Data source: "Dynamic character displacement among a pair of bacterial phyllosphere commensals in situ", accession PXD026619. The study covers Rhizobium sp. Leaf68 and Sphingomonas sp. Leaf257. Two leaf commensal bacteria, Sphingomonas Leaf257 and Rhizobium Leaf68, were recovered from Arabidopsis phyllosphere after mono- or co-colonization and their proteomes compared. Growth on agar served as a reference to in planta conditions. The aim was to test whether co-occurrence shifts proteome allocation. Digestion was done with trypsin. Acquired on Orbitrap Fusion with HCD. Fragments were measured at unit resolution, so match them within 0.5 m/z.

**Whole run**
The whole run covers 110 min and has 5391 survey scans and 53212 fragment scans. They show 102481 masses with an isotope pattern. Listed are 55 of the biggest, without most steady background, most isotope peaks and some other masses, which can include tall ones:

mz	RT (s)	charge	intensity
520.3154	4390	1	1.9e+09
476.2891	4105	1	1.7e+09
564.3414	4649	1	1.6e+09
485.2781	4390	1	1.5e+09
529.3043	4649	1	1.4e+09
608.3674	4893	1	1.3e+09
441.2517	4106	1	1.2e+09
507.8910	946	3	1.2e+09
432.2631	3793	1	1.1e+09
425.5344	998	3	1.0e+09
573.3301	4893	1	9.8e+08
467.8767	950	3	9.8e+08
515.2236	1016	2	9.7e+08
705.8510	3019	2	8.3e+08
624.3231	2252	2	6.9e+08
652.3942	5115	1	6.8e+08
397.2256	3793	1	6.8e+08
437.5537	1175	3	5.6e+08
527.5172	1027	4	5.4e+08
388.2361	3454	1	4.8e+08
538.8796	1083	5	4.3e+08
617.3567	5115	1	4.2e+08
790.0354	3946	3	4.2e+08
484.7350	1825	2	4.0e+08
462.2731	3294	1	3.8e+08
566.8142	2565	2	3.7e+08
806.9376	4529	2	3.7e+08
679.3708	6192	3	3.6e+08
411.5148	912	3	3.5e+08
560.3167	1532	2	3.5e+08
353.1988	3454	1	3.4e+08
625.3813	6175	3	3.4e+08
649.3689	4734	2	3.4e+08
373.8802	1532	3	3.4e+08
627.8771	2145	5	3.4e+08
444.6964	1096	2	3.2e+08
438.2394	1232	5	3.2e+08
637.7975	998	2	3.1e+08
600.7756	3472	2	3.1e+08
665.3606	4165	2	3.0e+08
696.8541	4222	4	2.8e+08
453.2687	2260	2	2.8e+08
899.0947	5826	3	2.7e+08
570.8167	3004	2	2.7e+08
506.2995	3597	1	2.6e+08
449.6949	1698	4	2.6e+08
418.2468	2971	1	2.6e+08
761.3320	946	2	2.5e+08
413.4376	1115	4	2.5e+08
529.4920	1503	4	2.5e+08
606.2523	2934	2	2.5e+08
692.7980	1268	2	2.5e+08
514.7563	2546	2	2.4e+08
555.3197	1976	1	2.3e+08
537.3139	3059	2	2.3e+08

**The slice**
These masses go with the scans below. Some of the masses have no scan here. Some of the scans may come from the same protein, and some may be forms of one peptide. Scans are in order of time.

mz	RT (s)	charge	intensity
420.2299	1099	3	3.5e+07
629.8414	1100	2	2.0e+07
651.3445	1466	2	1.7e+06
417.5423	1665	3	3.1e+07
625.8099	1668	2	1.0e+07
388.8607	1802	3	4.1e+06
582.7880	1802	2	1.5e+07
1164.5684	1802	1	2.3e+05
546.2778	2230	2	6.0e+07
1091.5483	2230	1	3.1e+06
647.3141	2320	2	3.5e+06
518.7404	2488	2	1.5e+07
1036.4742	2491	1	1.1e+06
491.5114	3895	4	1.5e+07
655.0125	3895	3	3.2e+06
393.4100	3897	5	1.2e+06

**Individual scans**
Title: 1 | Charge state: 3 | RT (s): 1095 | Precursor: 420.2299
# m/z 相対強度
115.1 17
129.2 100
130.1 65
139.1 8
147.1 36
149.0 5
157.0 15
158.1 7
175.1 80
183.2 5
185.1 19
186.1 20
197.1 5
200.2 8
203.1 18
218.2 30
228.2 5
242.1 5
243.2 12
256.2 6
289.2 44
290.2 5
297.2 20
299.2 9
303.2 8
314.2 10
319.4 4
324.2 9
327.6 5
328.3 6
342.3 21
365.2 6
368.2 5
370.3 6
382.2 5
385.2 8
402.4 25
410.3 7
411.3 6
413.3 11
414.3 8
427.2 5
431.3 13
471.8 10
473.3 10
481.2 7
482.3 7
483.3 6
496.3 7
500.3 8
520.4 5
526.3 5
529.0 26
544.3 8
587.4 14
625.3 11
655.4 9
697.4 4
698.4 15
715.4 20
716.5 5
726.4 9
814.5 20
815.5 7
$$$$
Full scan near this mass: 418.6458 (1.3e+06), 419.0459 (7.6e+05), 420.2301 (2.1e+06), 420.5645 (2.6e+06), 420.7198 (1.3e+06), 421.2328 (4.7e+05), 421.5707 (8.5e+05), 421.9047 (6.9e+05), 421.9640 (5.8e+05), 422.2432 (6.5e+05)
Annotation: [(147.1, "y1 +K"), (218.2, "y2 +A"), (289.2, "y3 +A"), (402.4, "y4 +I"), (473.3, "y5 +A"), (587.4, "y6 +N"), (715.4, "y7 +Q"), (814.5, "y8 +V"), (471.8, "y9(2+) +K"), (500.3, "y10(2+) +G"), (529.0, "y11(2+) +G"), (203.1, "b2 +DS"), (544.3, "b6"), (129.2, "y1-18"), (200.2, "y2-18"), (698.4, "y7-17"), (185.1, "b2-18"), (242.1, "b3-18"), (427.2, "b5-18"), (526.3, "b6-18"), (175.1, "a2"), (716.5, "y7 M+1"), (815.5, "y8 M+1")]
Best match: DSGGKVQNAIAAK
Reliability: 0.99
Protein: Transketolase (tkt, A0ABU5LTT5, Sphingomonas sanguinis)

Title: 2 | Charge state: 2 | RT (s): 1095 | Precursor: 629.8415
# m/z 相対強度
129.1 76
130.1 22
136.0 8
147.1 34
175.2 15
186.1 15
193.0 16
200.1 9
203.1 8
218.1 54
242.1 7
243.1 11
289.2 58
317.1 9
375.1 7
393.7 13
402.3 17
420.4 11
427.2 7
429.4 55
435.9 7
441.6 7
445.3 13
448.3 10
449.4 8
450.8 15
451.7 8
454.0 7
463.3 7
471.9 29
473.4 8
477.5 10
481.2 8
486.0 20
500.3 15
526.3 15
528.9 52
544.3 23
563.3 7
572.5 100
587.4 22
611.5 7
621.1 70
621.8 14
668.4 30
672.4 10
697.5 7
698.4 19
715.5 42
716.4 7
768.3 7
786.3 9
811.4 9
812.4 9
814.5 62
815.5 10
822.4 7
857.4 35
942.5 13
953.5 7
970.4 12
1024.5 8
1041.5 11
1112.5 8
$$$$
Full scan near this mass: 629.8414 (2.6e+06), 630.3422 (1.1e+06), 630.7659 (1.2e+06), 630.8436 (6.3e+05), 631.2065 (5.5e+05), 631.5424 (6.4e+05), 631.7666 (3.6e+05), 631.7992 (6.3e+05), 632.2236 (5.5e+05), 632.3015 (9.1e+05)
Same neutral mass as scan 1, in a different charge state and at about the same time. Shared peaks include scan 1's y4, y5, y6, y7, y8, y9(2+), y10(2+) and y11(2+).
Annotation: [(147.1, "y1 +K"), (218.1, "y2 +A"), (289.2, "y3 +A"), (402.3, "y4 +I"), (473.4, "y5 +A"), (587.4, "y6 +N"), (715.5, "y7 +Q"), (814.5, "y8 +V"), (942.5, "y9 +K"), (471.9, "y9(2+)"), (500.3, "y10(2+) +G"), (528.9, "y11(2+) +G"), (572.5, "y12(2+) +S"), (203.1, "b2 +DS"), (317.1, "b4 +GG"), (445.3, "b5 +K"), (544.3, "b6 +V"), (672.4, "b7 +Q"), (786.3, "b8 +N"), (393.7, "b8(2+)"), (857.4, "b9 +A"), (429.4, "b9(2+)"), (970.4, "b10 +I"), (486.0, "b10(2+)"), (1041.5, "b11 +A"), (1112.5, "b12 +A"), (129.1, "y1-18"), (200.1, "y2-18"), (697.5, "y7-18"), (698.4, "y7-17"), (563.3, "y12-18(2+)"), (186.1, "b2-17"), (242.1, "b3-18"), (243.1, "b3-17"), (427.2, "b5-18"), (526.3, "b6-18"), (768.3, "b8-18"), (953.5, "b10-17"), (1024.5, "b11-17"), (175.2, "a2"), (621.1, "p-18(2+)"), (716.4, "y7 M+1"), (815.5, "y8 M+1")]
Best match: DSGGKVQNAIAAK
Reliability: 0.99
Protein: Transketolase (tkt, A0ABU5LTT5, Sphingomonas sanguinis)

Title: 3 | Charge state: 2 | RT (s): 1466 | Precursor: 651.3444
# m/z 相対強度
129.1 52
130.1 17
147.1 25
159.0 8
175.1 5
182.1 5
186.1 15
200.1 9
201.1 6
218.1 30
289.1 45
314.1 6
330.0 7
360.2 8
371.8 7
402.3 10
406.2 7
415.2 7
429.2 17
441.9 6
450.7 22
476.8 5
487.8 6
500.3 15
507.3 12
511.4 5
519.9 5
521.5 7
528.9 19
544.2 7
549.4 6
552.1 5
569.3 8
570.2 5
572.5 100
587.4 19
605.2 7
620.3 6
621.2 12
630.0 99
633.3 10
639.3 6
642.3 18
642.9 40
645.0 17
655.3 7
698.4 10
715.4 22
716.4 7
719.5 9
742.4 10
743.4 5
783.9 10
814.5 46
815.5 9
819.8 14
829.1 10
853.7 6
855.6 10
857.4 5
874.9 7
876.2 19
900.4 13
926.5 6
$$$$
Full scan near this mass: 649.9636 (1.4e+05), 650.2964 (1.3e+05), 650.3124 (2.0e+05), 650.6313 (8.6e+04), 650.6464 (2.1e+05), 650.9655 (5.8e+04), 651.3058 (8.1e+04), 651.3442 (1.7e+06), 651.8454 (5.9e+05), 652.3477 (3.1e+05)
Relative to scan 2, the neutral mass is about 43.01 Da heavier. The peaks in common include that scan's y1, y3, y4, y6, y8, y10(2+), y11(2+) and y12(2+). Moved by the same mass, divided by the ion's charge: that scan's b4 to 360.2, b9 to 900.4, b9(2+) to 450.7, b10(2+) to 507.3.
Annotation: [(147.1, "y1 +K"), (289.1, "y3 +AA"), (402.3, "y4 +I"), (587.4, "y6 +NA"), (814.5, "y8 +VQ"), (500.3, "y10(2+) +GK"), (528.9, "y11(2+) +G"), (572.5, "y12(2+) +S"), (159.0, "b1 +(carb)-D"), (360.2, "b4 +SGG"), (900.4, "b9"), (450.7, "b9(2+)"), (507.3, "b10(2+) +I"), (129.1, "y1-18"), (200.1, "y2-18"), (218.1, "a2 or y2"), (698.4, "y7-17 or b7-17"), (715.4, "y7 or b7"), (642.3, "p-18(2+)"), (815.5, "y8 M+1")]
Best match: (carb)-DSGGKVQNAIAAK
Reliability: 0.90
Protein: Transketolase (tkt, A0ABU5LTT5, Sphingomonas sanguinis)

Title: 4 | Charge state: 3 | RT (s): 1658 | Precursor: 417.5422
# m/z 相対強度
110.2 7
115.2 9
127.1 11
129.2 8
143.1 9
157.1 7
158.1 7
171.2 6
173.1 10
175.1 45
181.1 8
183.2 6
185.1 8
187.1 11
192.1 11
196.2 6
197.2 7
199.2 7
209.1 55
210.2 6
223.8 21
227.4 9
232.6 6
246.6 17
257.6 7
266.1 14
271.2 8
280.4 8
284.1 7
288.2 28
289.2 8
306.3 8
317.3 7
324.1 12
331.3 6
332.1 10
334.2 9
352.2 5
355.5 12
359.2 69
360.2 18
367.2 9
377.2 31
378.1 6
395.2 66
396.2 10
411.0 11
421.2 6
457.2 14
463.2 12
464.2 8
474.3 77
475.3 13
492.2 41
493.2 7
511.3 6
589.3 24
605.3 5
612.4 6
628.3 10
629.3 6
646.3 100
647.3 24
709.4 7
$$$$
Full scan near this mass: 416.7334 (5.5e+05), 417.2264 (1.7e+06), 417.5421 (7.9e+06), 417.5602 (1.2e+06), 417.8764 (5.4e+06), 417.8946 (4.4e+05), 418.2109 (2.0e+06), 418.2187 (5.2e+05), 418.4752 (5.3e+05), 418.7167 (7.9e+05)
Annotation: [(175.1, "y1 +R"), (288.2, "y2 +I"), (359.2, "y3 +A"), (474.3, "y4 +D"), (589.3, "y5 +D"), (646.3, "y6 +G"), (324.1, "y6(2+)"), (209.1, "b2 +AH"), (266.1, "b3 +G"), (395.2, "b4 +E"), (492.2, "b5 +P"), (246.6, "b5(2+)"), (605.3, "b6 +L"), (332.1, "b7(2+) +G"), (157.1, "y1-18"), (271.2, "y2-17"), (457.2, "y4-17"), (628.3, "y6-18"), (377.2, "b4-18"), (181.1, "a2"), (367.2, "a4"), (110.2, "Imm-H"), (360.2, "y3 M+1"), (378.1, "b4-18 M+1"), (396.2, "b4 M+1"), (475.3, "y4 M+1"), (647.3, "y6 M+1")]
Best match: AHGEPLGDDAIR
Reliability: 0.99
Protein: Transketolase (tkt, A0ABU5LTT5, Sphingomonas sanguinis)

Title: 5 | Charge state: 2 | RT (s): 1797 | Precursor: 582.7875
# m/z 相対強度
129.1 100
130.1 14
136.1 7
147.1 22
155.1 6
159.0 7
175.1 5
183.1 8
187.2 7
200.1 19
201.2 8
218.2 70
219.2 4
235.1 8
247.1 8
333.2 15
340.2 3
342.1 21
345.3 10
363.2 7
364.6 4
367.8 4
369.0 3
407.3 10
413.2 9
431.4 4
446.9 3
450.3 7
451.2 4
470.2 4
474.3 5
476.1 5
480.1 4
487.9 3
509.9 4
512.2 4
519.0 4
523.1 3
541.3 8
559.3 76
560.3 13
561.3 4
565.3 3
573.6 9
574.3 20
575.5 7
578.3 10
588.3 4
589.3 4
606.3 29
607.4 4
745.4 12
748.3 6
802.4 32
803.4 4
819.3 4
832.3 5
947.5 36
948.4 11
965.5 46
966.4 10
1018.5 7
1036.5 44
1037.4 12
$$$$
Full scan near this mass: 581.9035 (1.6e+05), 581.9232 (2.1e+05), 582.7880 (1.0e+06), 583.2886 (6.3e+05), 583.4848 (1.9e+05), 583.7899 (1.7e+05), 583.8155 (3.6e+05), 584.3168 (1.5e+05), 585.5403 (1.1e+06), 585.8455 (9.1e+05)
Annotation: [(147.1, "y1 +K"), (218.2, "y2 +A"), (333.2, "y3 +D"), (559.3, "y5 +PE"), (745.4, "y6 +W"), (802.4, "y7 +G"), (965.5, "y8 +Y"), (1036.5, "y9 +A"), (200.1, "b2 +KA"), (363.2, "b3 +Y"), (606.3, "b5 +GW"), (832.3, "b7 +PE"), (947.5, "b8 +D"), (129.1, "y1-18"), (541.3, "y5-18"), (183.1, "b2-17"), (345.3, "b3-18"), (588.3, "b5-18"), (589.3, "b5-17"), (578.3, "a5"), (573.6, "p-18(2+)"), (136.1, "Imm-Y"), (560.3, "y5 M+1"), (607.4, "b5 M+1"), (803.4, "y7 M+1"), (966.4, "y8 M+1"), (1037.4, "y9 M+1")]
Best match: KAYGWPEDAK
Reliability: 0.99
Protein: Transketolase (tkt, A0ABU5LTT5, Sphingomonas sanguinis)

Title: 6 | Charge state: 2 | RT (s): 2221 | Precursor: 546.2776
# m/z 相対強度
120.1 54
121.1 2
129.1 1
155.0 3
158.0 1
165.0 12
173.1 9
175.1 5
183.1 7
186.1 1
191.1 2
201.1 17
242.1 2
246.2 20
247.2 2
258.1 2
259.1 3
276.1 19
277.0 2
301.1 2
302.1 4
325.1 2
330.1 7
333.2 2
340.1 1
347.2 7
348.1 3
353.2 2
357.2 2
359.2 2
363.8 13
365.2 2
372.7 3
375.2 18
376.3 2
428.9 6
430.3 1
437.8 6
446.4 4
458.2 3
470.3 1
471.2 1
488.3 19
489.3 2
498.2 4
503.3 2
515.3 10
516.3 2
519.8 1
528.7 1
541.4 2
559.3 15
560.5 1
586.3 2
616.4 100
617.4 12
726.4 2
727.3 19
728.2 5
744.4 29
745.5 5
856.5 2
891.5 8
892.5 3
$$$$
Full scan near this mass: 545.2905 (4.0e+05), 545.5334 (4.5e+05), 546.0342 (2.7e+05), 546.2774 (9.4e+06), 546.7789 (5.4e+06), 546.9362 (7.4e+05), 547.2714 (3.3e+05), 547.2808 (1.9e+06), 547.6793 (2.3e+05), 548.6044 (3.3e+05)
Annotation: [(175.1, "y1 +R"), (246.2, "y2 +A"), (375.2, "y3 +E"), (488.3, "y4 +I"), (559.3, "y5 +A"), (616.4, "y6 +G"), (744.4, "y7 +Q"), (372.7, "y7(2+)"), (891.5, "y8 +F"), (446.4, "y8(2+)"), (201.1, "b2 +EA"), (726.4, "y7-18"), (727.3, "y7-17"), (363.8, "y7-18(2+)"), (183.1, "b2-18"), (330.1, "b3-18"), (458.2, "b4-18"), (515.3, "b5-18"), (173.1, "a2"), (120.1, "Imm-F"), (376.3, "y3 M+1"), (489.3, "y4 M+1"), (560.5, "y5 M+1"), (617.4, "y6 M+1"), (728.2, "y7-17 M+1"), (745.5, "y7 M+1"), (892.5, "y8 M+1")]
Best match: EAFQGAIEAR
Reliability: 0.99
Protein: Transketolase (tkt, A0ABU5LTT5, Sphingomonas sanguinis)

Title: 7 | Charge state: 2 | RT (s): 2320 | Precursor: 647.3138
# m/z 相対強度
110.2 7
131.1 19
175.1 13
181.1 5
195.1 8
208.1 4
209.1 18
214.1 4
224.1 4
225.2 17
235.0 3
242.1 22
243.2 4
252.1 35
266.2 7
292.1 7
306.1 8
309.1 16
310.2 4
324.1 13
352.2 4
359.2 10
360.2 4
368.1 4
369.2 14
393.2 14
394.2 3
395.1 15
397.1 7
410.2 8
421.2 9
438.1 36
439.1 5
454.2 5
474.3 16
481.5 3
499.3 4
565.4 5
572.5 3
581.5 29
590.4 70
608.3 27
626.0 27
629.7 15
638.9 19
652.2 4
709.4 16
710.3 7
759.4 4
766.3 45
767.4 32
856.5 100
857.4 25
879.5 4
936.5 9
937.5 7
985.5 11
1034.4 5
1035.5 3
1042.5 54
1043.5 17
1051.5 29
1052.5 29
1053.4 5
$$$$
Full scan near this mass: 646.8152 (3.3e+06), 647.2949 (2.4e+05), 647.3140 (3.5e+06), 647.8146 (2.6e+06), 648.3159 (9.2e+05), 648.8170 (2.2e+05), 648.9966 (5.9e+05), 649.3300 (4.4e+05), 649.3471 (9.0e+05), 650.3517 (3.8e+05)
Compared with scan 4, this peptide measures about 43.01 Da heavier. Recurring here: scan 4's y1, y3, y4 and y6(2+). Moved by the same mass: scan 4's b2 to 252.1, b3 to 309.1, b4 to 438.1.
Annotation: [(175.1, "y1 +R"), (359.2, "y3 +AI"), (474.3, "y4 +D"), (324.1, "y6(2+) +GD"), (759.4, "y7 +L"), (856.5, "y8 +P"), (985.5, "y9 +E"), (1042.5, "y10 +G"), (590.4, "y11(2+) +H"), (252.1, "b2 +(carb)-AH"), (309.1, "b3 +G"), (438.1, "b4 +E"), (581.5, "y11-18(2+)"), (292.1, "b3-17"), (224.1, "a2"), (410.2, "a4"), (110.2, "Imm-H"), (439.1, "b4 M+1"), (857.4, "y8 M+1"), (1043.5, "y10 M+1")]
Best match: (carb)-AHGEPLGDDAIR
Reliability: 0.85
Protein: Transketolase (tkt, A0ABU5LTT5, Sphingomonas sanguinis)

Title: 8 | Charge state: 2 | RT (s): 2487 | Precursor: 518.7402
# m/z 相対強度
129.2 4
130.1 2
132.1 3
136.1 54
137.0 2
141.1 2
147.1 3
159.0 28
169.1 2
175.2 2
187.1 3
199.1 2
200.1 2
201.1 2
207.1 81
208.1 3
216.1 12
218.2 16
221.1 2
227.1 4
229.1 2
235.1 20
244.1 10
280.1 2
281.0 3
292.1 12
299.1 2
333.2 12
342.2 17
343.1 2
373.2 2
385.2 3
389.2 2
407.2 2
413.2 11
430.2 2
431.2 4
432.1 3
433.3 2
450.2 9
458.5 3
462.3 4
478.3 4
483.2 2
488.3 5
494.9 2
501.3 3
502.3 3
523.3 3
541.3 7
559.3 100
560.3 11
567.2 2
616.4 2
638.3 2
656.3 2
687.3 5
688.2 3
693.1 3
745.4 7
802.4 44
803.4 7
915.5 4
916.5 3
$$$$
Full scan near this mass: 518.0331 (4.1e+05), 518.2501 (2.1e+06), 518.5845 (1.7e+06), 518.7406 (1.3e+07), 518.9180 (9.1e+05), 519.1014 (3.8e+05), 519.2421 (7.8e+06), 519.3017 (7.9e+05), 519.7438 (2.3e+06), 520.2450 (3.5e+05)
Relative to scan 5, the neutral mass is about 128.09 Da lighter. Shared peaks include scan 5's y1, y2, y3, y5, y6 and y7. Moved by the same mass: scan 5's b3 to 235.1 (b2 here), b5 to 478.3 (b4 here).
Annotation: [(147.1, "y1 +K"), (218.2, "y2 +A"), (333.2, "y3 +D"), (462.3, "y4 +E"), (559.3, "y5 +P"), (745.4, "y6 +W"), (373.2, "y6(2+)"), (802.4, "y7 +G"), (235.1, "b2 +AY"), (292.1, "b3 +G"), (478.3, "b4 +W"), (129.2, "y1-18"), (201.1, "y2-17"), (541.3, "y5-18"), (207.1, "a2"), (450.2, "a4"), (136.1, "Imm-Y"), (159.0, "Imm-W"), (560.3, "y5 M+1"), (803.4, "y7 M+1")]
Best match: AYGWPEDAK
Reliability: 0.99
Protein: Transketolase (tkt, A0ABU5LTT5, Sphingomonas sanguinis)

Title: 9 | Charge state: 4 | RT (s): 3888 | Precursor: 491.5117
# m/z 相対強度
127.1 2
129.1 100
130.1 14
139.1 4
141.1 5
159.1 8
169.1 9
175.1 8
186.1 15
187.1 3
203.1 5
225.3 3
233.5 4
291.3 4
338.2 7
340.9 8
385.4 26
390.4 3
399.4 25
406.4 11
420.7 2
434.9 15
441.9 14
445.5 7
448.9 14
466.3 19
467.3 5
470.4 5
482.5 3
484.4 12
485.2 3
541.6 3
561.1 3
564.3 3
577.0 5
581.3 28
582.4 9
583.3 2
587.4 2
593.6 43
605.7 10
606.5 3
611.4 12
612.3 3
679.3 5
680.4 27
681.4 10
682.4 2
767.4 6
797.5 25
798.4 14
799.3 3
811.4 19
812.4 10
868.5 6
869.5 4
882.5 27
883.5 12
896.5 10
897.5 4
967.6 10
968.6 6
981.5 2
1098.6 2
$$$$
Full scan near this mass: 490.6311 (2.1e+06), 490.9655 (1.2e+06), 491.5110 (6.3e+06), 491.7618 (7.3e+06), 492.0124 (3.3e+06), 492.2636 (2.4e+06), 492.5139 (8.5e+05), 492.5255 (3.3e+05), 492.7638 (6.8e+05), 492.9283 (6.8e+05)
Annotation: [(175.1, "y1 +R"), (338.2, "y2 +Y"), (466.3, "y3 +K"), (581.3, "y4 +D"), (291.3, "y4(2+)"), (680.4, "y5 +V"), (340.9, "y5(2+)"), (811.4, "y6 +M"), (406.4, "y6(2+)"), (882.5, "y7 +A"), (441.9, "y7(2+)"), (981.5, "y8 +V"), (593.6, "y14(3+)"), (186.1, "b2 +GK"), (577.0, "b10(2+)"), (564.3, "y4-17"), (169.1, "b2-17"), (159.1, "Imm-W"), (467.3, "y3 M+1"), (582.4, "y4 M+1"), (681.4, "y5 M+1"), (812.4, "y6 M+1"), (883.5, "y7 M+1")]
Best match: GKPLRDEWVAMVDKYR
Reliability: 0.99
Protein: Transketolase (tkt, A0ABU5LTT5, Sphingomonas sanguinis)

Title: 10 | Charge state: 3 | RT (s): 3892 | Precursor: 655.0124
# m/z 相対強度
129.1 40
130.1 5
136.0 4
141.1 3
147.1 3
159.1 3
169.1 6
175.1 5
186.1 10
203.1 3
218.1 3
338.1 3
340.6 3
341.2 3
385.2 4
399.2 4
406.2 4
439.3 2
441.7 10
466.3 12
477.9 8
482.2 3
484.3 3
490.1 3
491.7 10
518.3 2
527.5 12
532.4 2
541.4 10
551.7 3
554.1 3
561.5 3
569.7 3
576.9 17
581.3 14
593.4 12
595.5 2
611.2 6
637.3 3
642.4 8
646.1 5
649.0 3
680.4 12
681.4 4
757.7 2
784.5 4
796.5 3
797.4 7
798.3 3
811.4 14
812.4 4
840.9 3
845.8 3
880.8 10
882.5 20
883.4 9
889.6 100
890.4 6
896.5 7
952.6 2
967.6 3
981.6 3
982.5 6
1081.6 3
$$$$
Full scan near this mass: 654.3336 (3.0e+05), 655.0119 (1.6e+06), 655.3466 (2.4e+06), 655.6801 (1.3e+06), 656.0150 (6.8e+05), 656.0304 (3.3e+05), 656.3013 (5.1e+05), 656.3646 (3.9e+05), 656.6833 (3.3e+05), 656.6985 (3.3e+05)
The same neutral mass as scan 9, in a different charge state and at about the same time. The peaks in common include scan 9's y4, y5, y6, y6(2+), y7, y7(2+), y8 and y14(3+).
Annotation: [(175.1, "y1 +R"), (338.1, "y2 +Y"), (466.3, "y3 +K"), (581.3, "y4 +D"), (680.4, "y5 +V"), (811.4, "y6 +M"), (406.2, "y6(2+)"), (882.5, "y7 +A"), (441.7, "y7(2+)"), (981.6, "y8 +V"), (784.5, "y12(2+)"), (840.9, "y13(2+) +L"), (889.6, "y14(2+) +P"), (593.4, "y14(3+)"), (186.1, "b2 +GK"), (796.5, "b7"), (982.5, "b8 +W"), (1081.6, "b9 +V"), (541.4, "b9(2+)"), (576.9, "b10(2+) +A"), (642.4, "b11(2+) +M"), (169.1, "b2-17"), (491.7, "b8(2+) or y8(2+)"), (136.0, "Imm-Y"), (159.1, "Imm-W"), (681.4, "y5 M+1"), (812.4, "y6 M+1"), (883.4, "y7 M+1")]
Best match: GKPLRDEWVAMVDKYR
Reliability: 0.99
Protein: Transketolase (tkt, A0ABU5LTT5, Sphingomonas sanguinis)

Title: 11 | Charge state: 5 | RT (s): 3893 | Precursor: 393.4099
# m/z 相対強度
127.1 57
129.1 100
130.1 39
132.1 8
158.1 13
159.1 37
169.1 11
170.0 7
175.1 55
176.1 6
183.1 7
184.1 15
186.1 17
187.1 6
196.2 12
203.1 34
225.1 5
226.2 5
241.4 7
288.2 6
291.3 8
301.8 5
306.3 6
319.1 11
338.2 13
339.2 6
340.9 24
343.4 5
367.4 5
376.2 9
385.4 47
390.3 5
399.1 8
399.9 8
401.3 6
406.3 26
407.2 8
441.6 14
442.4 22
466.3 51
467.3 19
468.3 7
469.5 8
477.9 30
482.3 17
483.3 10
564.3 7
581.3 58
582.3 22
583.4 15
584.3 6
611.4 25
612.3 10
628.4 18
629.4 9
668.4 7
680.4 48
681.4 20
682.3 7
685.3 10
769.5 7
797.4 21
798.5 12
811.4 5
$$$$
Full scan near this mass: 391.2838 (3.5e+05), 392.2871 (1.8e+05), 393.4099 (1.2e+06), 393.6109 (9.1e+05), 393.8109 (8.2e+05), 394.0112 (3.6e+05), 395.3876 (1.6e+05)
Same neutral mass as scan 10, in a different charge state and at about the same time. Recurring here: that scan's b2, y1, y2, y3, y4, y5, y6 and y6(2+).
Annotation: [(175.1, "y1 +R"), (338.2, "y2 +Y"), (466.3, "y3 +K"), (581.3, "y4 +D"), (291.3, "y4(2+)"), (680.4, "y5 +V"), (340.9, "y5(2+)"), (811.4, "y6 +M"), (406.3, "y6(2+)"), (186.1, "b2 +GK"), (564.3, "y4-17"), (169.1, "b2-17"), (158.1, "y1-17 or a2"), (159.1, "Imm-W"), (467.3, "y3 M+1"), (582.3, "y4 M+1"), (681.4, "y5 M+1")]
Best match: GKPLRDEWVAMVDKYR
Reliability: 0.99
Protein: Transketolase (tkt, A0ABU5LTT5, Sphingomonas sanguinis)

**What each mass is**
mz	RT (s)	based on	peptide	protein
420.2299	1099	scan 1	DSGGKVQNAIAAK	tkt
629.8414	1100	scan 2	DSGGKVQNAIAAK	tkt
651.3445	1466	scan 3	(carb)-DSGGKVQNAIAAK	tkt
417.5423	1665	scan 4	AHGEPLGDDAIR	tkt
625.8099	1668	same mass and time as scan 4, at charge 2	AHGEPLGDDAIR	tkt
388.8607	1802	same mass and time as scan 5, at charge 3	KAYGWPEDAK	tkt
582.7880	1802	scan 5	KAYGWPEDAK	tkt
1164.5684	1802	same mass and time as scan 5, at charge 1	KAYGWPEDAK	tkt
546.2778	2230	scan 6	EAFQGAIEAR	tkt
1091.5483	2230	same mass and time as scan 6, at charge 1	EAFQGAIEAR	tkt
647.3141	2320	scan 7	(carb)-AHGEPLGDDAIR	tkt
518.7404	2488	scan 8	AYGWPEDAK	tkt
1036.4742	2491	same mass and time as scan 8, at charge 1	AYGWPEDAK	tkt
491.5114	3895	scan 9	GKPLRDEWVAMVDKYR	tkt
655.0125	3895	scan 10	GKPLRDEWVAMVDKYR	tkt
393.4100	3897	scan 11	GKPLRDEWVAMVDKYR	tkt

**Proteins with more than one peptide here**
- Scans 1, 2, 3, 4, 5, 6, 7, 8, 9, 10 and 11: 6 peptides of Transketolase (tkt, A0ABU5LTT5, Sphingomonas sanguinis). These scans cover residues 289-300, 304-313, 322-347 and 387-399 of its 695 residues.